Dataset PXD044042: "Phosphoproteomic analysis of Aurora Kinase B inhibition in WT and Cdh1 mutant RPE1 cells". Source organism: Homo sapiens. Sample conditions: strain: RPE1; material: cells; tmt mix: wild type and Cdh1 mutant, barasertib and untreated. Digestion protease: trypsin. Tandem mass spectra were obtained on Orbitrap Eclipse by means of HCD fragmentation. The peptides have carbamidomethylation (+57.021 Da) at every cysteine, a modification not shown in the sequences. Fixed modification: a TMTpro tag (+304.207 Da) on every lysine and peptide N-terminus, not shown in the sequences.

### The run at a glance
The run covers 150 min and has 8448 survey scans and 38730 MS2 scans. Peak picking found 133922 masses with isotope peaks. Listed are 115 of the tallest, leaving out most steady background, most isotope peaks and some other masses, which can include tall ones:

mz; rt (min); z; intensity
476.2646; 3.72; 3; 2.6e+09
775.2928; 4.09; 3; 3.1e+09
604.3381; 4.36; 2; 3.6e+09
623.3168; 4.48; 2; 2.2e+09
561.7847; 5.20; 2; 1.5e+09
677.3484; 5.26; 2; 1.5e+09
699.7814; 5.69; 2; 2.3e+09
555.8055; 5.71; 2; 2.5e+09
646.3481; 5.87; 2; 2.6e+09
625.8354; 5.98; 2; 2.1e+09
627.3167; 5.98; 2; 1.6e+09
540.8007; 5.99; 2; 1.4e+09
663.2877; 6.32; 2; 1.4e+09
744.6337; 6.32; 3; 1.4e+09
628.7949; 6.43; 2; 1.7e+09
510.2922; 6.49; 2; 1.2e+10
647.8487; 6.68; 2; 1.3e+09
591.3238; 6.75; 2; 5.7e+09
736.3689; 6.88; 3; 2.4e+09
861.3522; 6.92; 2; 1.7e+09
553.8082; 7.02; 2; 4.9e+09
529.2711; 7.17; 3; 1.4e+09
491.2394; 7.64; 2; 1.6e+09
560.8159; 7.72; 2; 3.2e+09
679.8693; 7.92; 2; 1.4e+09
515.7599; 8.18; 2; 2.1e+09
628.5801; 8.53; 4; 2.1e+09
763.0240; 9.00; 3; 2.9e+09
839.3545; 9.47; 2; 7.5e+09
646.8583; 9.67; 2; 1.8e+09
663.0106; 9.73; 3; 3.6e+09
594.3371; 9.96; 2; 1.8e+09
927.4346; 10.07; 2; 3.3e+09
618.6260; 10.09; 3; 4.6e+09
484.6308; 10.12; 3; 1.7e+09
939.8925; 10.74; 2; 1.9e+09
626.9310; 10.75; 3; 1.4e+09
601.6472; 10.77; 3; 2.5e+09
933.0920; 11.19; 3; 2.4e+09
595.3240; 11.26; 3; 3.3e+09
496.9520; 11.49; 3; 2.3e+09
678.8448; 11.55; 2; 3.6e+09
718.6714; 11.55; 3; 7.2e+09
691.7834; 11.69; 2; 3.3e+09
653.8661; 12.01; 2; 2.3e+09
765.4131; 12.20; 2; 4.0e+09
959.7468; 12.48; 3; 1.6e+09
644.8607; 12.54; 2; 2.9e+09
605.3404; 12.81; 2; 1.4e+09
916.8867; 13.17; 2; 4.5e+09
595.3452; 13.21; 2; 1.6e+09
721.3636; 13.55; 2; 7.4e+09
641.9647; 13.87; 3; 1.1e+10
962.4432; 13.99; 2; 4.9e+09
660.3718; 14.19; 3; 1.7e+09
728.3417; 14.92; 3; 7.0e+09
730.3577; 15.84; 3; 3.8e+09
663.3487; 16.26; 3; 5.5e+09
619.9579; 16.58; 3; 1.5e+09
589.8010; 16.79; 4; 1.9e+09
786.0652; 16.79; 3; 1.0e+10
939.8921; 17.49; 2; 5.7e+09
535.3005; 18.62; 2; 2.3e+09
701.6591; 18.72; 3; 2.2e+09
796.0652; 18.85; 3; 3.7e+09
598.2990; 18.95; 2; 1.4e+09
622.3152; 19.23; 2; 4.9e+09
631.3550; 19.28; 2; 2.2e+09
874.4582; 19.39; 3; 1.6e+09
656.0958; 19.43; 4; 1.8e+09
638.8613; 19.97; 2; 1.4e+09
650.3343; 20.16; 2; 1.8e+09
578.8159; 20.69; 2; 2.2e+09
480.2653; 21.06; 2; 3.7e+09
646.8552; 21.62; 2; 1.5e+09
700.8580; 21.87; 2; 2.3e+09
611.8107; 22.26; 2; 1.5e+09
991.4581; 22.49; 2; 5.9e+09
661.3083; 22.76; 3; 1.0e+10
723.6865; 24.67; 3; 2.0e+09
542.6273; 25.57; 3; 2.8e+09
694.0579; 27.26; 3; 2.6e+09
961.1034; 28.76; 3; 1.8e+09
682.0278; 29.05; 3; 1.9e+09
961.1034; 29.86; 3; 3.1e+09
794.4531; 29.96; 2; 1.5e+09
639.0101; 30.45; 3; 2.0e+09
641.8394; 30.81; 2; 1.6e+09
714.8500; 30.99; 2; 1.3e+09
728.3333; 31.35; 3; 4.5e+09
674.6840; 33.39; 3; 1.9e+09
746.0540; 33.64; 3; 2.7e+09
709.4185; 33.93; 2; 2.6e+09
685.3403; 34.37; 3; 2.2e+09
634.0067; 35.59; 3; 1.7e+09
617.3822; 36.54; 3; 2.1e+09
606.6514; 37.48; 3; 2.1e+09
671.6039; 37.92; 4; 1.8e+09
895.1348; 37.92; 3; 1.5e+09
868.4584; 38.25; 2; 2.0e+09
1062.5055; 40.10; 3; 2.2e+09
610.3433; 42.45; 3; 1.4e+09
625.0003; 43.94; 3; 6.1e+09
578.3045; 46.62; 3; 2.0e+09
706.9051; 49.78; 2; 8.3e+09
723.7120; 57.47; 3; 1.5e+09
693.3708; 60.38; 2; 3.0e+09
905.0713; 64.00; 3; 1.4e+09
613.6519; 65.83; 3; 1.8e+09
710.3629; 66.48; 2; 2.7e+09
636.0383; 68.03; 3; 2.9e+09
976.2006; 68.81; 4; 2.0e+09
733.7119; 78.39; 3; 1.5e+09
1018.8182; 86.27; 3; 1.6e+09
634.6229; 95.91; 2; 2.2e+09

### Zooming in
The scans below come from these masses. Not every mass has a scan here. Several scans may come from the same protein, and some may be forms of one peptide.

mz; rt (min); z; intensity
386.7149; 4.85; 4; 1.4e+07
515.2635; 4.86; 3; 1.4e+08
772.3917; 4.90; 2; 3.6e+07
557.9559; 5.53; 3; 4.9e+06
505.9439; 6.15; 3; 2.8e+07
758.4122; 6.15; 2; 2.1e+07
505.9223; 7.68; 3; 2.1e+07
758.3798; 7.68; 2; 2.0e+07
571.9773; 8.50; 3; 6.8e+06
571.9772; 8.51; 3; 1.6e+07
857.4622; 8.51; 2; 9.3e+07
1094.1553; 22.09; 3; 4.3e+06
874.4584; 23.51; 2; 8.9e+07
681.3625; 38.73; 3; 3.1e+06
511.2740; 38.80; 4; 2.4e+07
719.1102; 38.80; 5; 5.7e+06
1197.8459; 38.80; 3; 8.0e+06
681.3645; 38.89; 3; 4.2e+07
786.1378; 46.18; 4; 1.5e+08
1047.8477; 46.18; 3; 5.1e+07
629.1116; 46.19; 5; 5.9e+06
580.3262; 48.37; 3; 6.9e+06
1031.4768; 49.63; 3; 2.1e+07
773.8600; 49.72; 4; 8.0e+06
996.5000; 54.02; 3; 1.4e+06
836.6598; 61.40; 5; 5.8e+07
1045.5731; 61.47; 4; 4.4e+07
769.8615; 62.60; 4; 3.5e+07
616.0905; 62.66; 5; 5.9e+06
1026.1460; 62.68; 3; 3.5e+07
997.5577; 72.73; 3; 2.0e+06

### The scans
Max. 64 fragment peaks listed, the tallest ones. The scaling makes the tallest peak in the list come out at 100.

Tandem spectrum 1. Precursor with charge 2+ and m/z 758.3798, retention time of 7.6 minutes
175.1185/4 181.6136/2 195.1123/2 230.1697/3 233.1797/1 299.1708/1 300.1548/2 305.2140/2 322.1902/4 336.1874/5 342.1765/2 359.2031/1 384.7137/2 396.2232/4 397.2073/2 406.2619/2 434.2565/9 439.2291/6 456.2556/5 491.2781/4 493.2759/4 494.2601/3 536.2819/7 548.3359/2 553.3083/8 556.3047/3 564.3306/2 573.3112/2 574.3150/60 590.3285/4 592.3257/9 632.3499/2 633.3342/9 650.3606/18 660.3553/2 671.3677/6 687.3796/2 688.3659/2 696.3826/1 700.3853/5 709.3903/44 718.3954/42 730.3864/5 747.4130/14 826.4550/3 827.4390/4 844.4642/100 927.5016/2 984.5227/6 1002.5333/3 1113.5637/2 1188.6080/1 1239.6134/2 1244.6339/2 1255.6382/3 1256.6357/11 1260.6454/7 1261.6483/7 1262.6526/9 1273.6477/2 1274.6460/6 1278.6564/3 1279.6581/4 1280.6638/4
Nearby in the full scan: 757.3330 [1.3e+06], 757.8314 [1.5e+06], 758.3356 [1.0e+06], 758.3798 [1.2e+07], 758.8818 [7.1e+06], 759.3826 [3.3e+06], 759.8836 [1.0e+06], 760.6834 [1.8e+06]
ID: EGT[Phospho]PPPPPPSR (0.99)
Protein: Nuclear receptor corepressor 2 (NCOR2, Q9Y618)
Ion assignments: y1 175.1185; y3 359.2031; y4 456.2556; y5 553.3083; y6 650.3606; y7 747.4130; y8 844.4642; b1 434.2565; b2 491.2781; y3-NH3 342.1765; y4-NH3 439.2291; y5-NH3 536.2819; y6-H2O 632.3499; y6-NH3 633.3342; y7-NH3 730.3864; y8-H2O 826.4550; y8-NH3 827.4390; y9-H3PO4 927.5016; y10-H3PO4 984.5227; b3-H3PO4 574.3150; b4-H3PO4 671.3677; a1 406.2619; precursor-H3PO4 2+ 709.3903; int PP 195.1123; cleaved tag 305.2140

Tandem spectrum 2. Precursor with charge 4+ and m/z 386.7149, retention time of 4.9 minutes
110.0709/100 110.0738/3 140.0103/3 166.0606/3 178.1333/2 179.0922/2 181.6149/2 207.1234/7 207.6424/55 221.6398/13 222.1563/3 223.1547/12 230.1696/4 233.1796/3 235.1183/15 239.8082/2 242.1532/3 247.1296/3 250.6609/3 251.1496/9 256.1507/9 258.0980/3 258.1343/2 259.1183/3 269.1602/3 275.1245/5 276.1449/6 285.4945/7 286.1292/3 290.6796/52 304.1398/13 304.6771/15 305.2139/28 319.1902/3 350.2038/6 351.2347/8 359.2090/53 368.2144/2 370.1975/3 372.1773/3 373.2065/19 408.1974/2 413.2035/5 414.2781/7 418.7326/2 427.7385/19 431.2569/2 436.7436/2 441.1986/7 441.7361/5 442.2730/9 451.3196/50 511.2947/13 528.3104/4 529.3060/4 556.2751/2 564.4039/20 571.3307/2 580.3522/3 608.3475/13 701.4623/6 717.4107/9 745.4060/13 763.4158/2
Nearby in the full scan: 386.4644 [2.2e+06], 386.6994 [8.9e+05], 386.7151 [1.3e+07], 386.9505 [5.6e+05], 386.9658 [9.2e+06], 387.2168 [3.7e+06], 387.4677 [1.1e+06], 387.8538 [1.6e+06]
ID: HS[Phospho]PHHLK (0.95)
Protein: Nuclear receptor corepressor 2 (NCOR2, Q9Y618)
Ion assignments: y1 451.3196; y2 564.4039; y3 701.4623; y3 2+ 351.2347; b1 442.2730; b1 2+ 221.6398; b2-H3PO4 511.2947; b2-H3PO4 2+ 256.1507; b3-H3PO4 608.3475; b3-H3PO4 2+ 304.6771; b4-H3PO4 745.4060; b4-H3PO4 2+ 373.2065; b5-H3PO4 2+ 441.7361; a1 414.2781; int PH-CO 207.1234; int HL-CO 223.1547; int PH 235.1183; int HH-CO 247.1296; int HL 251.1496; int HH 275.1245; int PHH 372.1773; H immonium 110.0709; cleaved tag 305.2139

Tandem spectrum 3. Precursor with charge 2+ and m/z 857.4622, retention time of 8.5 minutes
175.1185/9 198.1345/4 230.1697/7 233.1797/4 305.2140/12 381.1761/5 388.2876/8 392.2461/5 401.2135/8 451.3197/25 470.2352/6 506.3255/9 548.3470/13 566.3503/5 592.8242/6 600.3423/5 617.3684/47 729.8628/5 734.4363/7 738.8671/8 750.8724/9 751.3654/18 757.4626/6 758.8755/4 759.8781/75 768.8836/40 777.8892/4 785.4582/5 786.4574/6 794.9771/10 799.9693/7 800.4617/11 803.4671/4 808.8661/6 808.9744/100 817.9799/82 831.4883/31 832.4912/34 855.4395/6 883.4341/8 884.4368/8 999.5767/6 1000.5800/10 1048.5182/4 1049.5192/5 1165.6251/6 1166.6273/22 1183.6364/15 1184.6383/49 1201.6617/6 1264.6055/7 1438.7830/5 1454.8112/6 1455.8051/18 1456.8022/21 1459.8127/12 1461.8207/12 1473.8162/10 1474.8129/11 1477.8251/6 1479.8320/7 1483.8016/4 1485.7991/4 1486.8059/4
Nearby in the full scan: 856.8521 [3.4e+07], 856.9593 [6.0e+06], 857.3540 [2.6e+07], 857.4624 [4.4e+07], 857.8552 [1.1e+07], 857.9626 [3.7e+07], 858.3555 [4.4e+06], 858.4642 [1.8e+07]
ID: SRS[Phospho]PAPPADK (0.99)
Protein: Nuclear receptor corepressor 2 (NCOR2, Q9Y618)
Ion assignments: y1 451.3197; y2 566.3503; y4 734.4363; y5 831.4883; y7 999.5767; b1 392.2461; b2 548.3470; b5 883.4341; b3-H3PO4 617.3684; b5-H3PO4 785.4582; b9-H3PO4 1165.6251; a5 855.4395; cleaved tag 305.2140; b5 isotope 884.4368

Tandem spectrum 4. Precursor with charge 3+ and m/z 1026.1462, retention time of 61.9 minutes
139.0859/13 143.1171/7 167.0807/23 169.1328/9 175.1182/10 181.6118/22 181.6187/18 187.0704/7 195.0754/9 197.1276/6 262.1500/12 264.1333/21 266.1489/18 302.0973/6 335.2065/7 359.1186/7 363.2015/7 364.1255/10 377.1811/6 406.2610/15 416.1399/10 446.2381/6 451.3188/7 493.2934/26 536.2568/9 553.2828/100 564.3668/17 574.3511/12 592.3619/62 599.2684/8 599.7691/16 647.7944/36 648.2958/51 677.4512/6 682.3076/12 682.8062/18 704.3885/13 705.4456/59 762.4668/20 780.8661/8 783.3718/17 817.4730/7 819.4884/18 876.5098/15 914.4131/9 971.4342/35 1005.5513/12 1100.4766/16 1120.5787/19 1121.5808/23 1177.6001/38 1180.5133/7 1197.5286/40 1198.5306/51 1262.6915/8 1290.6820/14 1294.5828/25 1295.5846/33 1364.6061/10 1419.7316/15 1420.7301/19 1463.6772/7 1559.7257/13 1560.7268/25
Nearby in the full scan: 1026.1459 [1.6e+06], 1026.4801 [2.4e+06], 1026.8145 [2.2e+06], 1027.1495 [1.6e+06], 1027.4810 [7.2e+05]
ID: TSVLGGGEDGIEPVS[Phospho]PPEGMTEPGHSR (0.99)
Protein: Nuclear receptor corepressor 2 (NCOR2, Q9Y618)
Ion assignments: y1 175.1182; y2 262.1500; y5 553.2828; y7 783.3718; y8 914.4131; y9 971.4342; y10 1100.4766; y11 1197.5286; y11 2+ 599.2684; y12 1294.5828; y12 2+ 647.7944; b1 406.2610; b2 493.2934; b3 592.3619; b4 705.4456; b5 762.4668; b6 819.4884; b7 876.5098; b8 1005.5513; b9 1120.5787; b10 1177.6001; b11 1290.6820; b12 1419.7316; y5-NH3 536.2568; y11-NH3 1180.5133; y13-H3PO4 2+ 682.3076; y15-H3PO4 1559.7257; b3-H2O 574.3511; a3 564.3668; a4 677.4512; a11 1262.6915; int PV-CO 169.1328; int GE 187.0704; int PV 197.1276; int GED 302.0973; int GGED 359.1186; int PVS[Phospho] 364.1255; y12 2+ isotope 648.2958; y13-H3PO4 2+ isotope 682.8062; b9 isotope 1121.5808; y11 isotope 1198.5306; y12 isotope 1295.5846; b12 isotope 1420.7301

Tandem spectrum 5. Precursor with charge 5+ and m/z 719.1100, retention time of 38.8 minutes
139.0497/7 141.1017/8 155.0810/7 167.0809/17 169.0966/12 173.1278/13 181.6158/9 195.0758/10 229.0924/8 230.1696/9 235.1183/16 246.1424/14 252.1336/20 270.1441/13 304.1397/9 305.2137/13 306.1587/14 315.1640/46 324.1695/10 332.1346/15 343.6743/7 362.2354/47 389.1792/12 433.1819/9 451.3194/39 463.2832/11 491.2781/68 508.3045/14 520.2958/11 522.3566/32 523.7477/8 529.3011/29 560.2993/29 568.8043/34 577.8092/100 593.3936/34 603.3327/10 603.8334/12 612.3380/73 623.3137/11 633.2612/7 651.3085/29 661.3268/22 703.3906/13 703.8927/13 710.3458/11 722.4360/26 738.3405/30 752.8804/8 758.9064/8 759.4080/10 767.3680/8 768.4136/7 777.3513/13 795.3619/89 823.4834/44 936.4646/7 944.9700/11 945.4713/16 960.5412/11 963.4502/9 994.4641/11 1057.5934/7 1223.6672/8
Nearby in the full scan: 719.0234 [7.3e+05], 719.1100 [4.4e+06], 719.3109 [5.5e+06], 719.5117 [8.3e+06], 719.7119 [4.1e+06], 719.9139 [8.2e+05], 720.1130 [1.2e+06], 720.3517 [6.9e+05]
ID: GECSGPAT[Phospho]VNNS[Phospho]SDTESIPS[Phospho]PHTEAAK (0.25) / GECSGPAT[Phospho]VNNSS[Phospho]DTESIPS[Phospho]PHTEAAK (0.25) / GECSGPAT[Phospho]VNNSSDTES[Phospho]IPS[Phospho]PHTEAAK (0.20) / GECSGPAT[Phospho]VNNSSDT[Phospho]ESIPS[Phospho]PHTEAAK (0.15)
The doubt is over which residue is modified.
Protein: Nuclear receptor corepressor 2 (NCOR2, Q9Y618)
Ion assignments, assuming the first: y1 451.3194; y2 522.3566; y3 593.3936; y4 722.4360; y5 823.4834; y6 960.5412; y7 1057.5934; y7 2+ 529.3011; y9 2+ 661.3268; b1 362.2354; b2 491.2781; b3 651.3085; b4 738.3405; b5 795.3619; b7 963.4502; y7-H2O 2+ 520.2958; y9-H3PO4 1223.6672; y9-H3PO4 2+ 612.3380; b5-H2O 777.3513; a2 463.2832; a3 623.3137; a4 710.3458; a5 767.3680; int PA-CO 141.1017; int GP 155.0810; int PA 169.0966; int NN 229.0924; int PH 235.1183; cleaved tag 305.2137

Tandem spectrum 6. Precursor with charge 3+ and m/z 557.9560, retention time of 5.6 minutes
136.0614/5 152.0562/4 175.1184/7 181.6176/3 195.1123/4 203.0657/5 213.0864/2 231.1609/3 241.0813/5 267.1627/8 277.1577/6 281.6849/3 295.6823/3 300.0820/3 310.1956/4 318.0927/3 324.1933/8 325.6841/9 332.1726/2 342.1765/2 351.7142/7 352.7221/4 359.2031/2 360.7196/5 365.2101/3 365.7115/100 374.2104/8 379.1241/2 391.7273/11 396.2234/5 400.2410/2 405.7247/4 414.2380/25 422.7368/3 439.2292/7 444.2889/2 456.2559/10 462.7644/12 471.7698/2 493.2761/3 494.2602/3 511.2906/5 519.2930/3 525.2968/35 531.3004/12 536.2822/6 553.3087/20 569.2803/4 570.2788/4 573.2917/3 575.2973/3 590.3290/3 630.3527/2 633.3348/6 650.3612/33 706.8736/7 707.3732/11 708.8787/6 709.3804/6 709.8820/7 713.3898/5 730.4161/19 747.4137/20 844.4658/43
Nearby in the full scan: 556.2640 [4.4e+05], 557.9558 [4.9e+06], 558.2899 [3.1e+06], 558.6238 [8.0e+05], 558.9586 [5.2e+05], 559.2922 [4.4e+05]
Compared with scan 1, this peptide measures about 156.10 Da heavier. Shared peaks include scan 1's y1, y3, y4, y5, y6, y7 and y8.
ID: REGT[Phospho]PPPPPPSR (0.99)
Protein: Nuclear receptor corepressor 2 (NCOR2, Q9Y618)
Ion assignments: y1 175.1184; y3 359.2031; y4 456.2559; y5 553.3087; y5 2+ 277.1577; y6 650.3612; y6 2+ 325.6841; y7 747.4137; y7 2+ 374.2104; y8 844.4658; y8 2+ 422.7368; b1 2+ 231.1609; b2 2+ 295.6823; b3 2+ 324.1933; y3-NH3 342.1765; y4-NH3 439.2292; y5-NH3 536.2822; y6-NH3 633.3348; b3-NH3 630.3527; b4-H3PO4 730.4161; b4-H3PO4 2+ 365.7115; b5-H3PO4 2+ 414.2380; b6-H3PO4 2+ 462.7644; b7-H3PO4 2+ 511.2906; precursor-H3PO4 3+ 525.2968; int PP 195.1123

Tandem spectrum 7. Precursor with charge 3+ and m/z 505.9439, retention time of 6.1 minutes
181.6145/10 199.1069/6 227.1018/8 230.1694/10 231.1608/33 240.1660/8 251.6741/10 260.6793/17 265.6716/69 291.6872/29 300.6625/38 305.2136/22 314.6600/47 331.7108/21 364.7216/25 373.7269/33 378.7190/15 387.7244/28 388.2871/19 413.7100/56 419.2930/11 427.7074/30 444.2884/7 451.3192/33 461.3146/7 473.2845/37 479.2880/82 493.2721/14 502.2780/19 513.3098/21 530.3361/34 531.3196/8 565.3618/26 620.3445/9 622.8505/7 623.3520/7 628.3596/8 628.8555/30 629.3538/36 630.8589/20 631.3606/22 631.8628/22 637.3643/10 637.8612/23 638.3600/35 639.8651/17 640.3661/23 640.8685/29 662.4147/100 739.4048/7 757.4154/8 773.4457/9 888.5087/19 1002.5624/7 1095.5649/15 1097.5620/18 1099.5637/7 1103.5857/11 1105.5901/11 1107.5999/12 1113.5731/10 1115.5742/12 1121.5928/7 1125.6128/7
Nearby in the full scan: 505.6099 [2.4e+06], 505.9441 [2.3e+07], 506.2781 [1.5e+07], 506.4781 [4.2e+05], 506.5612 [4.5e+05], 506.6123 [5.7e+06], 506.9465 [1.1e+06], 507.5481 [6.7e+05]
ID: RS[Phospho]PEPNK (0.99)
Protein: Nuclear receptor corepressor 2 (NCOR2, Q9Y618)
Ion assignments: y1 451.3192; y2 565.3618; y3 662.4147; y3 2+ 331.7108; y5 888.5087; b1 461.3146; b1 2+ 231.1608; b2 2+ 314.6600; b4 2+ 427.7074; y4-H2O 773.4457; b2-H3PO4 530.3361; b2-H3PO4 2+ 265.6716; b4-H3PO4 2+ 378.7190; precursor-H3PO4 3+ 473.2845; cleaved tag 305.2136

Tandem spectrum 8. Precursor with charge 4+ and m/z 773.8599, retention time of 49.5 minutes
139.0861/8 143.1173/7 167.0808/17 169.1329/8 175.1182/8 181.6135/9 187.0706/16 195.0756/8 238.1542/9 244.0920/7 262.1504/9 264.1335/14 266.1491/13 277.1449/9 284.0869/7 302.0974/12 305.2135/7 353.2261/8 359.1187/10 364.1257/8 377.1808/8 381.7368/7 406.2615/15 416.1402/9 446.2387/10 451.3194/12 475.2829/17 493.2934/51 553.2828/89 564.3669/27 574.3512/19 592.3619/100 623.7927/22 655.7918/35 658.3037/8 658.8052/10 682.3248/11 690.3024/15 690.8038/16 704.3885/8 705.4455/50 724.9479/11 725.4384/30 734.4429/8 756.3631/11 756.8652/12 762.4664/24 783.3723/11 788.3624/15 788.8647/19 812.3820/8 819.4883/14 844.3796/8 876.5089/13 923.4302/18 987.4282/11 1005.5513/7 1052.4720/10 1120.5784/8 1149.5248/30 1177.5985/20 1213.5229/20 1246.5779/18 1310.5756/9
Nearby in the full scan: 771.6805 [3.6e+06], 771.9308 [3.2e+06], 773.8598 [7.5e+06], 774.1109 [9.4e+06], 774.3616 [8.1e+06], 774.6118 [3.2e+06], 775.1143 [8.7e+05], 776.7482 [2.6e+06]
Against scan 4, this peptide measures about 15.99 Da heavier. Shared peaks include scan 4's b7, b8, b9, b10, y1, y2, y5 and y7. Shifted by that mass, divided by the ion's charge: scan 4's y9 to 987.4282, y11 to 1213.5229, y12 to 1310.5756, y12 2+ to 655.7918.
ID: TSVLGGGEDGIEPVS[Phospho]PPEGM[Oxidation]TEPGHSR (0.99)
Protein: Nuclear receptor corepressor 2 (NCOR2, Q9Y618)
Ion assignments: y1 175.1182; y2 262.1504; y5 553.2828; y5 2+ 277.1449; y6 682.3248; y7 783.3723; y9 987.4282; y11 1213.5229; y12 1310.5756; y12 2+ 655.7918; b1 406.2615; b2 493.2934; b3 592.3619; b4 705.4455; b5 762.4664; b6 819.4883; b7 876.5089; b8 1005.5513; b9 1120.5784; b10 1177.5985; y9-CH4SO 923.4302; y10-CH4SO 1052.4720; y11-CH4SO 1149.5248; y12-CH4SO 1246.5779; y12-CH4SO 2+ 623.7927; y13-H3PO4 2+ 690.3024; y15-H3PO4 2+ 788.3624; b2-H2O 475.2829; b3-H2O 574.3512; a3 564.3669; int GE 187.0706; int GGE 244.0920; int GED-H2O 284.0869; int GED 302.0974; int GGED 359.1187; int PVS[Phospho] 364.1257; cleaved tag 305.2135; y13-H3PO4 2+ isotope 690.8038; y15-H3PO4 2+ isotope 788.8647

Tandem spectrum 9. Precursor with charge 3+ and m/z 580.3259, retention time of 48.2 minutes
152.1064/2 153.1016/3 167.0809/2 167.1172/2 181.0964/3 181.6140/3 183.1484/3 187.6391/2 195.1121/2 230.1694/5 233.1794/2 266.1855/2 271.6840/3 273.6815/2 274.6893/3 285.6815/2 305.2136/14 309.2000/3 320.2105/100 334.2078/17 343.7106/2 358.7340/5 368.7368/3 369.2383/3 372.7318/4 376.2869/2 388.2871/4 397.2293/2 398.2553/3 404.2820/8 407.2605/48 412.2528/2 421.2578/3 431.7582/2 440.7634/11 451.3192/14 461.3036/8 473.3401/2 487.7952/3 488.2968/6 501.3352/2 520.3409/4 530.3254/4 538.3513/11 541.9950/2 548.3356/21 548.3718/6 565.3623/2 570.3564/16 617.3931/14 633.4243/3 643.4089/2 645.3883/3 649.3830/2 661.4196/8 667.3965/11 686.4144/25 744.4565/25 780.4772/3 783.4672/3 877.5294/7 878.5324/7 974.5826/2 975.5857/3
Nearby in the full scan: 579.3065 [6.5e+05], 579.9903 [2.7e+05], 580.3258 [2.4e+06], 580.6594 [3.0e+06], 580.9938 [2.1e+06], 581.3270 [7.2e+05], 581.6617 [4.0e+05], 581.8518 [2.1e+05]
ID: PVS[Phospho]PPPIESK (0.99)
Protein: Nuclear receptor corepressor 2 (NCOR2, Q9Y618)
Ion assignments: y1 451.3192; y2 538.3513; y3 667.3965; y4 780.4772; y5 877.5294; y6 974.5826; y6 2+ 487.7952; b2 501.3352; y2-H2O 520.3409; y3-H2O 649.3830; b3-H3PO4 570.3564; a2 473.3401; cleaved tag 305.2136; y5 isotope 878.5324

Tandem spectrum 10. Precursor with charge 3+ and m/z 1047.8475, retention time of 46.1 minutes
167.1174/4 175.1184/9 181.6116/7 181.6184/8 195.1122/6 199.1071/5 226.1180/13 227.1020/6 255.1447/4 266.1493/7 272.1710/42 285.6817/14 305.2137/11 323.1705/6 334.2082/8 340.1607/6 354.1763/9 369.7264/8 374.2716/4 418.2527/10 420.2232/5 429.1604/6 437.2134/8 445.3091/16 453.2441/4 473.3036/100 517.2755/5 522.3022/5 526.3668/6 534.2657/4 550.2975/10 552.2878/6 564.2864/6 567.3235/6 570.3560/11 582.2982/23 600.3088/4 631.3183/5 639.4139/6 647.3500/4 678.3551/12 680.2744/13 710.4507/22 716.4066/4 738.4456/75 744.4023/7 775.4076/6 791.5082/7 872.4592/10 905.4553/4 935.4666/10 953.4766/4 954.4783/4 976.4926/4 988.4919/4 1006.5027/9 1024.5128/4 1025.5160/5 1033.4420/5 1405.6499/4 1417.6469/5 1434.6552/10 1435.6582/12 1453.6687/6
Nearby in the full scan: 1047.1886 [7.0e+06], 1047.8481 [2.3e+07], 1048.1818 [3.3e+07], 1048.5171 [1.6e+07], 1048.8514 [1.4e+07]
ID: PAPPAPPPPQNLQPESDAPQQPGSS[Phospho]PR (0.85) / PAPPAPPPPQNLQPESDAPQQPGS[Phospho]SPR (0.05)
The doubt is over which residue is modified.
Protein: Nuclear receptor corepressor 2 (NCOR2, Q9Y618)
Ion assignments, assuming the first: y1 175.1184; y2 272.1710; y6 680.2744; y9 1033.4420; b2 473.3036; b3 570.3560; b5 738.4456; y2-NH3 255.1447; y6-H3PO4 582.2982; y9-H3PO4 935.4666; y10-H3PO4 1006.5027; y14-H3PO4 1434.6552; a1 374.2716; a2 445.3091; a5 710.4507; int PP-CO 167.1174; int PP 195.1122; int PE-CO 199.1071; int PQ 226.1180; int PE 227.1020; int APP 266.1493; int PPQ 323.1705; int PQN 340.1607; int PQQ 354.1763; int PPPQ 420.2232; int PESD 429.1604; int PPQN 437.2134; int PQNL 453.2441; int PPPPQ 517.2755; int PPPQN 534.2657; int PPQNL 550.2975; int PPPPQN 631.3183; int PPPQNL 647.3500; int PPQNLQ 678.3551; cleaved tag 305.2137; y14-H3PO4 isotope 1435.6582

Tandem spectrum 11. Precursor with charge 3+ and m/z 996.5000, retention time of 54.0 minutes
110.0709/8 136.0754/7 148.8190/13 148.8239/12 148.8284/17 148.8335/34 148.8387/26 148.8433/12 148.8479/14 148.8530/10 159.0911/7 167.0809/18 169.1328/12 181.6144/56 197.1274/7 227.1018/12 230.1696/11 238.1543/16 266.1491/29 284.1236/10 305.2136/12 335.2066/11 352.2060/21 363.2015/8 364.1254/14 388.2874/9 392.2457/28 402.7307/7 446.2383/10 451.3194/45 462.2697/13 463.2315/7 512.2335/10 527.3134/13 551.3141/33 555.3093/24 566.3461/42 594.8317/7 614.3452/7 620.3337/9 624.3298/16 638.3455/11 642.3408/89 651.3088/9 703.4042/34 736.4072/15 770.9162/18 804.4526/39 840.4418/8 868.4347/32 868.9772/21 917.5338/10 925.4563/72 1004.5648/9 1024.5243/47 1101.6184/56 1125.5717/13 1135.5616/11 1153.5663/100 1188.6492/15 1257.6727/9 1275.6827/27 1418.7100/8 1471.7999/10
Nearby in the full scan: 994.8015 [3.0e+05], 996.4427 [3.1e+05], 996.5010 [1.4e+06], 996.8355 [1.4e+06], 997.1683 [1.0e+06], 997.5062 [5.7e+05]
ID: SYSPEGVEPVS[Phospho]PVSSPSLTHDK (0.99)
Protein: Nuclear receptor corepressor 2 (NCOR2, Q9Y618)
Ion assignments: y1 451.3194; y2 566.3461; y3 703.4042; y3 2+ 352.2060; y4 804.4526; y4 2+ 402.7307; y5 917.5338; y6 1004.5648; y7 1101.6184; y7 2+ 551.3141; y8 1188.6492; y8 2+ 594.8317; y9 1275.6827; y9 2+ 638.3455; y11 1471.7999; y11 2+ 736.4072; b1 392.2457; b2 555.3093; b3 642.3408; b5 868.4347; b6 925.4563; b7 1024.5243; b8 1153.5663; y9-H2O 1257.6727; y12-H3PO4 2+ 770.9162; y14-H3PO4 2+ 868.9772; b3-H2O 624.3298; b8-H2O 1135.5616; b11-H3PO4 1418.7100; a2 527.3134; a3 614.3452; a5 840.4418; a8 1125.5717; int PV-CO 169.1328; int PV 197.1274; int PE 227.1018; int PEG 284.1236; int PVS[Phospho] 364.1254; int PEGVE 512.2335; int PSLTHD 651.3088; H immonium 110.0709; Y immonium 136.0754; cleaved tag 305.2136

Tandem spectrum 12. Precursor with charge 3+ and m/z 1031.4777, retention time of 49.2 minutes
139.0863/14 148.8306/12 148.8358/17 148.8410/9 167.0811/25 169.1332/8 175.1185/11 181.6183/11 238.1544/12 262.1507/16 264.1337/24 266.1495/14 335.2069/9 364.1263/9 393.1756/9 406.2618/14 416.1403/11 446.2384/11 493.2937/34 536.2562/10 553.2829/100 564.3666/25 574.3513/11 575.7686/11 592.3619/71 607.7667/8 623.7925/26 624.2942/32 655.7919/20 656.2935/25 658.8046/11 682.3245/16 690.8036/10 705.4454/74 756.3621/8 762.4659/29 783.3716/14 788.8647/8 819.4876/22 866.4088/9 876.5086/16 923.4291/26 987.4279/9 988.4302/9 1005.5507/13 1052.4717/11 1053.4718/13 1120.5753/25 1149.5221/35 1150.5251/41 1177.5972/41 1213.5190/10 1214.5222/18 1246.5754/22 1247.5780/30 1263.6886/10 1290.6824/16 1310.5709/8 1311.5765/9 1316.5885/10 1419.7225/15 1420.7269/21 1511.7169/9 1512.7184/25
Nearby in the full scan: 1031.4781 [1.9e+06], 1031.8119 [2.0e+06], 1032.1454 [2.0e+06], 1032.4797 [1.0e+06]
The same neutral mass as scan 8, in a different charge state and at about the same time. The peaks in common include scan 8's y2, y5, y6, y7, y9, y11, y12 and y12 2+.
ID: TSVLGGGEDGIEPVS[Phospho]PPEGM[Oxidation]TEPGHSR (0.99)
Protein: Nuclear receptor corepressor 2 (NCOR2, Q9Y618)
Ion assignments: y1 175.1185; y2 262.1507; y5 553.2829; y6 682.3245; y7 783.3716; y9 987.4279; y11 1213.5190; y12 1310.5709; y12 2+ 655.7919; b1 406.2618; b2 493.2937; b3 592.3619; b4 705.4454; b5 762.4659; b6 819.4876; b7 876.5086; b8 1005.5507; b9 1120.5753; b10 1177.5972; b11 1290.6824; b12 1419.7225; y5-NH3 536.2562; y8-CH4SO 866.4088; y9-CH4SO 923.4291; y10-CH4SO 1052.4717; y11-CH4SO 1149.5221; y12-CH4SO 1246.5754; y12-CH4SO 2+ 623.7925; b3-H2O 574.3513; a3 564.3666; int PVS[Phospho] 364.1263; y12-CH4SO 2+ isotope 624.2942; y12 2+ isotope 656.2935; y9 isotope 988.4302; y10-CH4SO isotope 1053.4718; y11-CH4SO isotope 1150.5251; y12-CH4SO isotope 1247.5780; y12 isotope 1311.5765; b12 isotope 1420.7269

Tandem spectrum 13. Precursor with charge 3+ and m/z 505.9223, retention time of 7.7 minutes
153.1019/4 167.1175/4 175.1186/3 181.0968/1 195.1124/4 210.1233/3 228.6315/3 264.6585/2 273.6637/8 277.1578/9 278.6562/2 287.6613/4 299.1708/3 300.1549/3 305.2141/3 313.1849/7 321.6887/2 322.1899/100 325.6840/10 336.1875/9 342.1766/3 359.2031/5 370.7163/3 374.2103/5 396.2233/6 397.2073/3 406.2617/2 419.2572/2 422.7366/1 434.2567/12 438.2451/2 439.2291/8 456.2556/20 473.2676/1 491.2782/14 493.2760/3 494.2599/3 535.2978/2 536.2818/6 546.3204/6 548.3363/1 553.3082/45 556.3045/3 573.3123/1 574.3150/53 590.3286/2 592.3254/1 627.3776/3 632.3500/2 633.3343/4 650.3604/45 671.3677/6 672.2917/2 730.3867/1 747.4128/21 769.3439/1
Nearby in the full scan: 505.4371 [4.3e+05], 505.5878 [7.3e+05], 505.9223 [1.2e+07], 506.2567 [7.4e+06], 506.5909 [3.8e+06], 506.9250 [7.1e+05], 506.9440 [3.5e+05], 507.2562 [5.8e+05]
The same neutral mass as scan 1, at another charge and at about the same time. The peaks in common include scan 1's b1, b2, y1, y3, y4, y5, y6 and y7.
ID: EGT[Phospho]PPPPPPSR (0.99)
Protein: Nuclear receptor corepressor 2 (NCOR2, Q9Y618)
Ion assignments: y1 175.1186; y3 359.2031; y4 456.2556; y4 2+ 228.6315; y5 553.3082; y5 2+ 277.1578; y6 650.3604; y6 2+ 325.6840; y7 747.4128; y7 2+ 374.2103; y8 2+ 422.7366; b1 434.2567; b2 491.2782; b3 672.2917; b4 769.3439; y3-NH3 342.1766; y4-H2O 438.2451; y4-NH3 439.2291; y5-H2O 535.2978; y5-NH3 536.2818; y6-H2O 632.3500; y6-NH3 633.3343; y7-NH3 730.3867; b3-H3PO4 574.3150; b4-H3PO4 671.3677; a1 406.2617; precursor-H3PO4 3+ 473.2676; int PP-CO 167.1175; int PP 195.1124; cleaved tag 305.2141

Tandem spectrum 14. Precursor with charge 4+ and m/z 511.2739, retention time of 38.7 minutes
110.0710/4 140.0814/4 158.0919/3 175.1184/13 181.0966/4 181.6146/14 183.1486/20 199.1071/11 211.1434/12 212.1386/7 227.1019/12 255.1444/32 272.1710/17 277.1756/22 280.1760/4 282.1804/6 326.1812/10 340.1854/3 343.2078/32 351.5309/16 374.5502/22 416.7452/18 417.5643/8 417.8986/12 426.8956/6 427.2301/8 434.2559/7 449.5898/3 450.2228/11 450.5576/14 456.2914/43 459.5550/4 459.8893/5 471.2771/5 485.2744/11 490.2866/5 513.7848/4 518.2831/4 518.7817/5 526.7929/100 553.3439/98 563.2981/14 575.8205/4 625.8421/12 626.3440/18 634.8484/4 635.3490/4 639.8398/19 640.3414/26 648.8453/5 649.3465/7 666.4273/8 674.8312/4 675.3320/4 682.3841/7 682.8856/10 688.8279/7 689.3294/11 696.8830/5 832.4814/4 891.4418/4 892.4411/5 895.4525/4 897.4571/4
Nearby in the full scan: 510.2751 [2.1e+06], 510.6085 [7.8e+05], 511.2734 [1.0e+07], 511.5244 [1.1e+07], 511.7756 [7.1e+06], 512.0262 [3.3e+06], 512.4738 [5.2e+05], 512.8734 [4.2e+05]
ID: EELRHT[Phospho]PELPLAPR (0.99)
Protein: Nuclear receptor corepressor 2 (NCOR2, Q9Y618)
Ion assignments: y1 175.1184; y2 272.1710; y3 343.2078; y4 456.2914; y5 553.3439; y5 2+ 277.1756; y6 666.4273; b1 434.2559; b2 563.2981; b4 832.4814; b4 2+ 416.7452; b5 2+ 485.2744; b8 2+ 688.8279; b8 3+ 459.5550; y1-NH3 158.0919; y2-NH3 255.1444; y3-NH3 326.1812; y11-NH3 2+ 675.3320; b6-H3PO4 2+ 526.7929; b8-H3PO4 2+ 639.8398; int LP-CO 183.1486; int PE-CO 199.1071; int LP 211.1434; int PE 227.1019; int PLA 282.1804; int PEL 340.1854; H immonium 110.0710; b8 3+ isotope 459.8893; b8-H3PO4 2+ isotope 640.3414; b8 2+ isotope 689.3294

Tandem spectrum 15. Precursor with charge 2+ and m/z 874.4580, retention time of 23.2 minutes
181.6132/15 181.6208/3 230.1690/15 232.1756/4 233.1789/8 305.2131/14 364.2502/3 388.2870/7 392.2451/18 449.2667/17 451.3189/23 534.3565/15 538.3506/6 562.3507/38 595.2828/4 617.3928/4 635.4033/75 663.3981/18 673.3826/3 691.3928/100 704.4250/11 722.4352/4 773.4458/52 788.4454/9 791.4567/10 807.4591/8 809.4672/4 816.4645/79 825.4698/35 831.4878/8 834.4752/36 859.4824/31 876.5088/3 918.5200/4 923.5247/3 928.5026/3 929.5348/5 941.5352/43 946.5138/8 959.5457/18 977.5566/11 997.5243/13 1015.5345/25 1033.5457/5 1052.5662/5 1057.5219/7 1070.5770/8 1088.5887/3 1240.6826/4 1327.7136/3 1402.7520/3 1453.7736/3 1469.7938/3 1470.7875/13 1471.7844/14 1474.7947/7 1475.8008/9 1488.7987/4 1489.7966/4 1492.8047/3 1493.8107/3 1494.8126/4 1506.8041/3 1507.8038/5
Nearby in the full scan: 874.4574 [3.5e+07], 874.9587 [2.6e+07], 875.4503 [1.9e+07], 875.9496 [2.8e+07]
ID: SGLEPASS[Phospho]PSK (0.90) / SGLEPAS[Phospho]SPSK (0.05)
The doubt is over which residue is modified.
Protein: Nuclear receptor corepressor 2 (NCOR2, Q9Y618)
Ion assignments, assuming the first: y1 451.3189; y2 538.3506; y3 635.4033; y7 1057.5219; b1 392.2451; b2 449.2667; b3 562.3507; b4 691.3928; b5 788.4454; b6 859.4824; b7 946.5138; y3-H2O 617.3928; y4-H3PO4 704.4250; y5-H3PO4 791.4567; y7-H3PO4 959.5457; y8-H3PO4 1088.5887; b4-H2O 673.3826; b7-H2O 928.5026; b8-H3PO4 1015.5345; a1 364.2502; a3 534.3565; a4 663.3981; a6 831.4878; a7 918.5200; precursor-H3PO4 2+ 825.4698; cleaved tag 305.2131

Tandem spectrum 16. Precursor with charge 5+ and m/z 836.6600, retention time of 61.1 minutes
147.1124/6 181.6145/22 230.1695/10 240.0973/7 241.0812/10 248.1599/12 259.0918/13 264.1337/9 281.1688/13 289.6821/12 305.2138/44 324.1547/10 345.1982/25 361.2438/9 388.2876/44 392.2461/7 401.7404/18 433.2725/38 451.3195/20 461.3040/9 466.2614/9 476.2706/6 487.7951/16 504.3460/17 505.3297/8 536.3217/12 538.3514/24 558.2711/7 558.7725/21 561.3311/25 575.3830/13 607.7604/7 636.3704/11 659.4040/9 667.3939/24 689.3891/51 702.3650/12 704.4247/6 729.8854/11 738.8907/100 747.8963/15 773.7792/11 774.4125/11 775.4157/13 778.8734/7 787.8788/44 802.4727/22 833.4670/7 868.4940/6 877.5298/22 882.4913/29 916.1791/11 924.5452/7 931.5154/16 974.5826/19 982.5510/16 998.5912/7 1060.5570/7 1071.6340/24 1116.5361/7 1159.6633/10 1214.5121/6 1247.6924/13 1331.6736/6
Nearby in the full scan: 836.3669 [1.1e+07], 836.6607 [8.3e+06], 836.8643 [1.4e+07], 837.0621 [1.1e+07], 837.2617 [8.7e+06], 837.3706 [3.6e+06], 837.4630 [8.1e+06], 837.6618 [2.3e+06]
Relative to scan 9, the neutral mass is about 2440.31 Da heavier. The peaks in common include scan 9's y1, y2, y3, y5, y6 and y6 2+.
ID: QQQLEEEAAKPPEPEKPVS[Phospho]PPPIESK (0.99)
Protein: Nuclear receptor corepressor 2 (NCOR2, Q9Y618)
Ion assignments: y1 451.3195; y2 538.3514; y3 667.3939; y5 877.5298; y6 974.5826; y6 2+ 487.7951; y7 1071.6340; y7 2+ 536.3217; b1 433.2725; b2 561.3311; b3 689.3891; b4 802.4727; b5 931.5154; b6 1060.5570; b9 1331.6736; b10 2+ 882.4913; y16-H3PO4 2+ 1159.6633; int PPE 324.1547; int AAK 575.3830; int PEK 659.4040; int EAAK 704.4247; int PPEPEK 982.5510; cleaved tag 305.2138

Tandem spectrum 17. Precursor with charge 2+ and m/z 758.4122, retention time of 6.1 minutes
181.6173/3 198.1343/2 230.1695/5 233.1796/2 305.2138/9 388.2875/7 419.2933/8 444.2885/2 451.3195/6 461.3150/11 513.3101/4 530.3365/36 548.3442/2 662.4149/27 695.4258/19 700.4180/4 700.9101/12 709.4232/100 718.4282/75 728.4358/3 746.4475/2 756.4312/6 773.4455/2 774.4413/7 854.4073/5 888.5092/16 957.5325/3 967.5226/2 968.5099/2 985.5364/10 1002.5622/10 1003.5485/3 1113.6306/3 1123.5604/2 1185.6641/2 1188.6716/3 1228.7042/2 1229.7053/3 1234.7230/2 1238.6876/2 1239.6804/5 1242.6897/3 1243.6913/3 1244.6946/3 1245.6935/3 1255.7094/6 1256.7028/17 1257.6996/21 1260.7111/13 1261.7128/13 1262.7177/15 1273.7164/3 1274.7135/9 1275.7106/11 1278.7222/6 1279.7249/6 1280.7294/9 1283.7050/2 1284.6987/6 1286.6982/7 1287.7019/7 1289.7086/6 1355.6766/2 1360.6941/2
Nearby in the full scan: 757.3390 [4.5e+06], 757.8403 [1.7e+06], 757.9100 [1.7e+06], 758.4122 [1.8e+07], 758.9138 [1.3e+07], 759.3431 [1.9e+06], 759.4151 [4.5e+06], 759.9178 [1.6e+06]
Same neutral mass as scan 7, in a different charge state and at about the same time. The peaks in common include that scan's b1, y1, y3 and y5.
ID: RS[Phospho]PEPNK (0.99)
Protein: Nuclear receptor corepressor 2 (NCOR2, Q9Y618)
Ion assignments: y1 451.3195; y3 662.4149; y5 888.5092; b1 461.3150; b4 854.4073; y4-H2O 773.4455; y6-H3PO4 957.5325; b2-H3PO4 530.3365; b4-H3PO4 756.4312; b6-H3PO4 967.5226; precursor-H3PO4 2+ 709.4232; cleaved tag 305.2138

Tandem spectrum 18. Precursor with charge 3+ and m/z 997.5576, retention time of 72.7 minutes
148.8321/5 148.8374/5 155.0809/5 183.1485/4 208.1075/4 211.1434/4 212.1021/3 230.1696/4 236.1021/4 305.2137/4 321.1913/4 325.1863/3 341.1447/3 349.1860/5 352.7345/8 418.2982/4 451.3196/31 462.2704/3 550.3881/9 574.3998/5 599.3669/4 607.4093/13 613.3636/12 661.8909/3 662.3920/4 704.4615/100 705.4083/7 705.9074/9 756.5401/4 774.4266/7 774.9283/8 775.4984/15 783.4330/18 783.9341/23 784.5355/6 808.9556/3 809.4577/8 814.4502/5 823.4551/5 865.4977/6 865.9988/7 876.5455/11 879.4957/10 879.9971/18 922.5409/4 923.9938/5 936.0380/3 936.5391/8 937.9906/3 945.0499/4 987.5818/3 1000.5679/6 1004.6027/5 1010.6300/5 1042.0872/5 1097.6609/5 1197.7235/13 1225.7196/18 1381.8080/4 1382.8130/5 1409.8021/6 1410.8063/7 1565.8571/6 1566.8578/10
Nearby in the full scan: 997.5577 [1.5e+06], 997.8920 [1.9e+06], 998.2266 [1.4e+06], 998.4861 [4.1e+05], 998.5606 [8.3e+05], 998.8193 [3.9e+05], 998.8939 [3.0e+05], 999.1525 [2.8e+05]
ID: LRPLPESQPSSS[Phospho]PLLQTAPGVK (0.90) / LRPLPESQPSS[Phospho]SPLLQTAPGVK (0.10)
The doubt is over which residue is modified.
Protein: Nuclear receptor corepressor 2 (NCOR2, Q9Y618)
Ion assignments, assuming the first: y1 451.3196; y2 550.3881; y3 607.4093; y4 704.4615; y4 2+ 352.7345; y5 775.4984; y6 876.5455; y7 1004.6027; b1 418.2982; b2 574.3998; b4 784.5355; b6 1010.6300; b7 1097.6609; b8 1225.7196; b8 2+ 613.3636; b9 2+ 661.8909; b10 1409.8021; b10 2+ 705.4083; y7-NH3 987.5818; b12-H3PO4 1565.8571; b12-H3PO4 2+ 783.4330; b15-H3PO4 2+ 945.0499; a4 756.5401; a8 1197.7235; a10 1381.8080; int PG 155.0809; int PL-CO 183.1485; int PL 211.1434; int APGV 325.1863; cleaved tag 305.2137; b9 2+ isotope 662.3920; b10 2+ isotope 705.9074; b12-H3PO4 2+ isotope 783.9341; a10 isotope 1382.8130; b10 isotope 1410.8063; b12-H3PO4 isotope 1566.8578

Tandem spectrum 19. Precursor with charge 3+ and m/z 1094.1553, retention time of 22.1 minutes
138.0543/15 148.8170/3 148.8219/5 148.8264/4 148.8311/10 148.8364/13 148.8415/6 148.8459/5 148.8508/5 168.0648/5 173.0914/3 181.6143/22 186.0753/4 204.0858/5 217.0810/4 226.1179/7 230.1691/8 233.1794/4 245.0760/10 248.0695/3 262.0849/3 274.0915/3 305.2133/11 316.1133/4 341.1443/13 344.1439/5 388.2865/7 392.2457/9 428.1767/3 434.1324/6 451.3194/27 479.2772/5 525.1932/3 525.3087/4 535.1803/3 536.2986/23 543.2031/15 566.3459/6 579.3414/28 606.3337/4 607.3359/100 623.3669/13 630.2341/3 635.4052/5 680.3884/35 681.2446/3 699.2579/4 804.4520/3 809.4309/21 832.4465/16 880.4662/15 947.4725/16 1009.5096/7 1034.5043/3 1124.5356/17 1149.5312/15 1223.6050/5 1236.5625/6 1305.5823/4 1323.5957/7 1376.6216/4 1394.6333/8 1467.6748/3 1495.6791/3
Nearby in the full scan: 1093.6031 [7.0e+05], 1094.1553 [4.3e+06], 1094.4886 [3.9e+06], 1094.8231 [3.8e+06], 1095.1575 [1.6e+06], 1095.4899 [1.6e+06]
ID: SSGAPQDSDSSATCSADEVDEAEGGDK (0.99)
Protein: Nuclear receptor corepressor 2 (NCOR2, Q9Y618)
Ion assignments: y1 451.3194; y2 566.3459; y3 623.3669; y4 680.3884; y5 809.4309; y6 880.4662; y7 1009.5096; y8 1124.5356; y9 1223.6050; y11 1467.6748; b1 392.2457; b2 479.2772; b3 536.2986; b4 607.3359; b6 832.4465; b7 947.4725; b8 1034.5043; b9 1149.5312; b10 1236.5625; b11 1323.5957; b12 1394.6333; b13 1495.6791; b11-H2O 1305.5823; b12-H2O 1376.6216; a4 579.3414; a6 804.4520; int AT 173.0914; int DE-CO 217.0810; int PQ 226.1179; int DE 245.0760; int CS 248.0695; int TC 262.0849; int ADE 316.1133; int PQD 341.1443; int DEV 344.1439; int PQDS 428.1767; int CSAD 434.1324; int PQDSD 543.2031; int PQDSDS 630.2341; cleaved tag 305.2133

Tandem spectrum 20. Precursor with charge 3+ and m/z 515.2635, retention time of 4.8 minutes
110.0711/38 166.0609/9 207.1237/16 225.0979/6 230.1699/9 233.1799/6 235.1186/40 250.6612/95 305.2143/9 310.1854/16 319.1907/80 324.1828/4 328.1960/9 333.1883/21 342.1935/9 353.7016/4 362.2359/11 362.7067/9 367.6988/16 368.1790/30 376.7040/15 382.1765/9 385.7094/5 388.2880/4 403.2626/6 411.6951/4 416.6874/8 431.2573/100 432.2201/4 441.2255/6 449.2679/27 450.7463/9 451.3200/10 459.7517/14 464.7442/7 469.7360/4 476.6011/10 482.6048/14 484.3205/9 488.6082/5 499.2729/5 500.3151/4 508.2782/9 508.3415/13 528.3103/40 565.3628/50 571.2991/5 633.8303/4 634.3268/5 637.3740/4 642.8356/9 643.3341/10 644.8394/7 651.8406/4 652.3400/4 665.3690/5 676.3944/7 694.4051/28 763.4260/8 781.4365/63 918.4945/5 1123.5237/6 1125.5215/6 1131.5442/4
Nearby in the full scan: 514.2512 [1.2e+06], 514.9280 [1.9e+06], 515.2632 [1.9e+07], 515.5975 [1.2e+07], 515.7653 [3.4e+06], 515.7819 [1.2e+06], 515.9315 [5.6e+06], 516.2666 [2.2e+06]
ID: GS[Phospho]PHSEGGK (0.99)
Protein: Nuclear receptor corepressor 2 (NCOR2, Q9Y618)
Ion assignments: y1 451.3200; y2 508.3415; y3 565.3628; y4 694.4051; y5 781.4365; y6 918.4945; y6 2+ 459.7517; y7 2+ 508.2782; b1 362.2359; b4 2+ 382.1765; y4-H2O 676.3944; y5-H2O 763.4260; y6-H2O 2+ 450.7463; y7-H2O 2+ 499.2729; b2-H3PO4 431.2573; b3-H3PO4 528.3103; b4-H3PO4 665.3690; b4-H3PO4 2+ 333.1883; b5-H3PO4 2+ 376.7040; b5-H2O 2+ 416.6874; b6-H3PO4 2+ 441.2255; b7-H3PO4 2+ 469.7360; precursor-H3PO4 3+ 482.6048; int PH-CO 207.1237; int HS 225.0979; int PH 235.1186; H immonium 110.0711; cleaved tag 305.2143

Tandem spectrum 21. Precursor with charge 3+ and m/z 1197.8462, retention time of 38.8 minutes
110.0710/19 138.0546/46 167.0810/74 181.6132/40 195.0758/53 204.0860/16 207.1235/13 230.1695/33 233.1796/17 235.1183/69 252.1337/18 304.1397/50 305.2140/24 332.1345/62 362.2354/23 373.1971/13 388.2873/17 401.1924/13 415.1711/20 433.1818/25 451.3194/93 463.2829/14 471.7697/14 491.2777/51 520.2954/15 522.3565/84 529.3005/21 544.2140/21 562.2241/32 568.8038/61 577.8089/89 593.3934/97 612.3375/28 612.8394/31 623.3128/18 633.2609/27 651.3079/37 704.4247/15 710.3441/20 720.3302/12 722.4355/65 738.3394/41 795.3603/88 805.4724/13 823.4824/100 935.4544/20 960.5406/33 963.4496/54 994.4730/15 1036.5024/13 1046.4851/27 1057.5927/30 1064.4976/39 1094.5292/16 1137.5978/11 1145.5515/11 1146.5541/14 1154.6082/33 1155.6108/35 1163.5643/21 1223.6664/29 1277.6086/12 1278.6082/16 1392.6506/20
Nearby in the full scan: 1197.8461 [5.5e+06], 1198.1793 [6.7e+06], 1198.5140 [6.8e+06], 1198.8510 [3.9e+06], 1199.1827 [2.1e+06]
ID: GECSGPATVNNS[Phospho]SDTES[Phospho]IPS[Phospho]PHTEAAK (0.20) / GECSGPATVNNSS[Phospho]DTES[Phospho]IPS[Phospho]PHTEAAK (0.20) / GECSGPATVNNS[Phospho]S[Phospho]DTESIPS[Phospho]PHTEAAK (0.20) / GECSGPATVNNS[Phospho]SDT[Phospho]ESIPS[Phospho]PHTEAAK (0.15)
The doubt is over which residue is modified.
Protein: Nuclear receptor corepressor 2 (NCOR2, Q9Y618), if the peptide is right
Ion assignments, assuming the first: y1 451.3194; y2 522.3565; y3 593.3934; y4 722.4355; y5 823.4824; y6 960.5406; y7 1057.5927; y7 2+ 529.3005; b1 362.2354; b2 491.2777; b3 651.3079; b4 738.3394; b5 795.3603; b7 963.4496; b8 1064.4976; b9 1163.5643; b10 1277.6086; y4-H2O 704.4247; y5-H2O 805.4724; y6-H2O 2+ 471.7697; y7-H2O 2+ 520.2954; y9-H3PO4 1223.6664; y9-H3PO4 2+ 612.3375; b4-H2O 720.3302; b8-H2O 1046.4851; b9-H2O 1145.5515; a2 463.2829; a3 623.3128; a4 710.3441; a7 935.4544; a8 1036.5024; int PH-CO 207.1235; int PH 235.1183; H immonium 110.0710; cleaved tag 305.2140; y9-H3PO4 2+ isotope 612.8394; b9-H2O isotope 1146.5541; b10 isotope 1278.6082

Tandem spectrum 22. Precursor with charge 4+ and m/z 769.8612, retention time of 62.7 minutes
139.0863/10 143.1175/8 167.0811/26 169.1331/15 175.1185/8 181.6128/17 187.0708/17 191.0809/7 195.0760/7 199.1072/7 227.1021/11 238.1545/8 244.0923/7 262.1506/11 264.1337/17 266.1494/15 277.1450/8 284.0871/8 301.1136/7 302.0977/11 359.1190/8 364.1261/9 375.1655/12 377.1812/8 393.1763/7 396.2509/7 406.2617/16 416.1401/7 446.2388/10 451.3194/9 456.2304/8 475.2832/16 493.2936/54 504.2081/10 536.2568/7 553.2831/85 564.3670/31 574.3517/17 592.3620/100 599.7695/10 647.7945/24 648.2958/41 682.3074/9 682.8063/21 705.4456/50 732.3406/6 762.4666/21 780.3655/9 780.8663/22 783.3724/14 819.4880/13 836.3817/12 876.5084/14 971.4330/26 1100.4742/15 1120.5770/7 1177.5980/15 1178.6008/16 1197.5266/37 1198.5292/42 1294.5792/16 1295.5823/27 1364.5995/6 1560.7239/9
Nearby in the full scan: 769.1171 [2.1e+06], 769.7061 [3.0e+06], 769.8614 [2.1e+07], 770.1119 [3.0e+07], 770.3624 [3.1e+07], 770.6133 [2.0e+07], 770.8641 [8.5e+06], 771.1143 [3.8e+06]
The same neutral mass as scan 4, in a different charge state. Recurring here: scan 4's y2, y5, y7, y9, y10, y11, y12 and y12 2+.
ID: TSVLGGGEDGIEPVS[Phospho]PPEGMTEPGHSR (0.99)
Protein: Nuclear receptor corepressor 2 (NCOR2, Q9Y618)
Ion assignments: y1 175.1185; y2 262.1506; y4 456.2304; y5 553.2831; y5 2+ 277.1450; y7 783.3724; y9 971.4330; y10 1100.4742; y11 1197.5266; y12 1294.5792; y12 2+ 647.7945; b1 406.2617; b2 493.2936; b3 592.3620; b4 705.4456; b5 762.4666; b6 819.4880; b7 876.5084; b9 1120.5770; b10 1177.5980; y5-NH3 536.2568; y13-H3PO4 2+ 682.3074; y15-H3PO4 2+ 780.3655; b2-H2O 475.2832; b3-H2O 574.3517; a3 564.3670; int GE 187.0708; int EP-CO 199.1072; int EP 227.1021; int GGE 244.0923; int GED-H2O 284.0871; int GGGE 301.1136; int GED 302.0977; int GGED 359.1190; int PVS[Phospho] 364.1261; b10 isotope 1178.6008; y11 isotope 1198.5292

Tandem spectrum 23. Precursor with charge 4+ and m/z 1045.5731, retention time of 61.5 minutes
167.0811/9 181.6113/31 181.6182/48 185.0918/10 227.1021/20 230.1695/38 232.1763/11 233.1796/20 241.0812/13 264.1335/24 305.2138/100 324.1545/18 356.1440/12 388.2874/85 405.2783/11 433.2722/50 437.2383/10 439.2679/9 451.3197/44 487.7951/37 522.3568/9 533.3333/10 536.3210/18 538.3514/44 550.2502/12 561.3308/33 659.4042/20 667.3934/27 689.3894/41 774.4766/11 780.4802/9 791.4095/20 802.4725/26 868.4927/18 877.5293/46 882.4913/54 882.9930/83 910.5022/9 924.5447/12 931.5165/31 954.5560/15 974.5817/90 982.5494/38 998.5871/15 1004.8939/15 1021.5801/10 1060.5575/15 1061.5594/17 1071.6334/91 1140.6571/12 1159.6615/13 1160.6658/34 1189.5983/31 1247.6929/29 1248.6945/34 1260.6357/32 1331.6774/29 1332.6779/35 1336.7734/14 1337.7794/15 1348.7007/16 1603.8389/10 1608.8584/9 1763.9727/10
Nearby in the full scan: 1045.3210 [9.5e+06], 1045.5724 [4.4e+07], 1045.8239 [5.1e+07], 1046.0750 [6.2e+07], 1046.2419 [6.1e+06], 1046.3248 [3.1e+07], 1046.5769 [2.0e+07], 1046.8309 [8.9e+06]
The same neutral mass as scan 16, in a different charge state and at about the same time. Shared peaks include that scan's y1, y2, y3, y5, y6, y6 2+, y7 and y7 2+.
ID: QQQLEEEAAKPPEPEKPVS[Phospho]PPPIESK (0.99)
Protein: Nuclear receptor corepressor 2 (NCOR2, Q9Y618)
Ion assignments: y1 451.3197; y2 538.3514; y3 667.3934; y4 780.4802; y5 877.5293; y5 2+ 439.2679; y6 974.5817; y6 2+ 487.7951; y7 1071.6334; y7 2+ 536.3210; b1 433.2722; b2 561.3308; b3 689.3894; b4 802.4725; b5 931.5165; b6 1060.5575; b7 1189.5983; b8 1260.6357; b9 1331.6774; b10 1763.9727; b10 2+ 882.4913; y8-H3PO4 1140.6571; y10-H3PO4 1336.7734; y16-H3PO4 2+ 1159.6615; a1 405.2783; a2 533.3333; a4 774.4766; int PE 227.1021; int PPE 324.1545; int EPE 356.1440; int PPIE 437.2383; int PPEPE 550.2502; int PEK 659.4042; int PPEPEK 982.5494; cleaved tag 305.2138; b10 2+ isotope 882.9930; b6 isotope 1061.5594; b9 isotope 1332.6779; y10-H3PO4 isotope 1337.7794

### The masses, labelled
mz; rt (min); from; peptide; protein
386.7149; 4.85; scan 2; HS[Phospho]PHHLK; NCOR2
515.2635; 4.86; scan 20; GS[Phospho]PHSEGGK; NCOR2
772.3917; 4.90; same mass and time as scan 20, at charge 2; GS[Phospho]PHSEGGK; NCOR2
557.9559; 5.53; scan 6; REGT[Phospho]PPPPPPSR; NCOR2
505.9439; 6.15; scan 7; RS[Phospho]PEPNK; NCOR2
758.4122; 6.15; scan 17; RS[Phospho]PEPNK; NCOR2
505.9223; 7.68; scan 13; EGT[Phospho]PPPPPPSR; NCOR2
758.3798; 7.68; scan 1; EGT[Phospho]PPPPPPSR; NCOR2
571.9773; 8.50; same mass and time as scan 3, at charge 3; SRS[Phospho]PAPPADK; NCOR2
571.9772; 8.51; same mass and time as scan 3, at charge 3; SRS[Phospho]PAPPADK; NCOR2
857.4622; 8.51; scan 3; SRS[Phospho]PAPPADK; NCOR2
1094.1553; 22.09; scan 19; SSGAPQDSDSSATCSADEVDEAEGGDK; NCOR2
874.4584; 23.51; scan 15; SGLEPASS[Phospho]PSK (site uncertain); NCOR2
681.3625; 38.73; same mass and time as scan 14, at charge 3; EELRHT[Phospho]PELPLAPR; NCOR2
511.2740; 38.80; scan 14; EELRHT[Phospho]PELPLAPR; NCOR2
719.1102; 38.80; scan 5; GECSGPAT[Phospho]VNNS[Phospho]SDTESIPS[Phospho]PHTEAAK (site uncertain); NCOR2
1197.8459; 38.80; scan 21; GECSGPATVNNS[Phospho]SDTES[Phospho]IPS[Phospho]PHTEAAK (only a guess); NCOR2, if the peptide is right
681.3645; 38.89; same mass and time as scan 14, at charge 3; EELRHT[Phospho]PELPLAPR; NCOR2
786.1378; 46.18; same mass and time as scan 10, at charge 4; PAPPAPPPPQNLQPESDAPQQPGSS[Phospho]PR (site uncertain); NCOR2
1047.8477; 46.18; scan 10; PAPPAPPPPQNLQPESDAPQQPGSS[Phospho]PR (site uncertain); NCOR2
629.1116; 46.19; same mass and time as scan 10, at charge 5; PAPPAPPPPQNLQPESDAPQQPGSS[Phospho]PR (site uncertain); NCOR2
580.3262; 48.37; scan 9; PVS[Phospho]PPPIESK; NCOR2
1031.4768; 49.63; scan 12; TSVLGGGEDGIEPVS[Phospho]PPEGM[Oxidation]TEPGHSR; NCOR2
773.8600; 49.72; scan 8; TSVLGGGEDGIEPVS[Phospho]PPEGM[Oxidation]TEPGHSR; NCOR2
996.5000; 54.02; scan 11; SYSPEGVEPVS[Phospho]PVSSPSLTHDK; NCOR2
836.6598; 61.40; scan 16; QQQLEEEAAKPPEPEKPVS[Phospho]PPPIESK; NCOR2
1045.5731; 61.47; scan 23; QQQLEEEAAKPPEPEKPVS[Phospho]PPPIESK; NCOR2
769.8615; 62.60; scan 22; TSVLGGGEDGIEPVS[Phospho]PPEGMTEPGHSR; NCOR2
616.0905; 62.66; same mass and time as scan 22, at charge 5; TSVLGGGEDGIEPVS[Phospho]PPEGMTEPGHSR; NCOR2
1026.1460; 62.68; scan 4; TSVLGGGEDGIEPVS[Phospho]PPEGMTEPGHSR; NCOR2
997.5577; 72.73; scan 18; LRPLPESQPSSS[Phospho]PLLQTAPGVK (site uncertain); NCOR2

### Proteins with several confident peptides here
- Scans 1, 2, 3, 4, 5, 6, 7, 8, 9, 10, 11, 12, 13, 14, 15, 16, 17, 18, 19, 20, 22 and 23: 16 peptides of Nuclear receptor corepressor 2 (NCOR2, Q9Y618). These scans cover residues 197-222, 734-760, 908-934, 994-1020, 1023-1032, 1340-1346, 1380-1391, 1431-1444, 1964-1974, 2044-2065, 2103-2124 and 2193-2235 of its 2514 residues. Scan 21 may belong here too.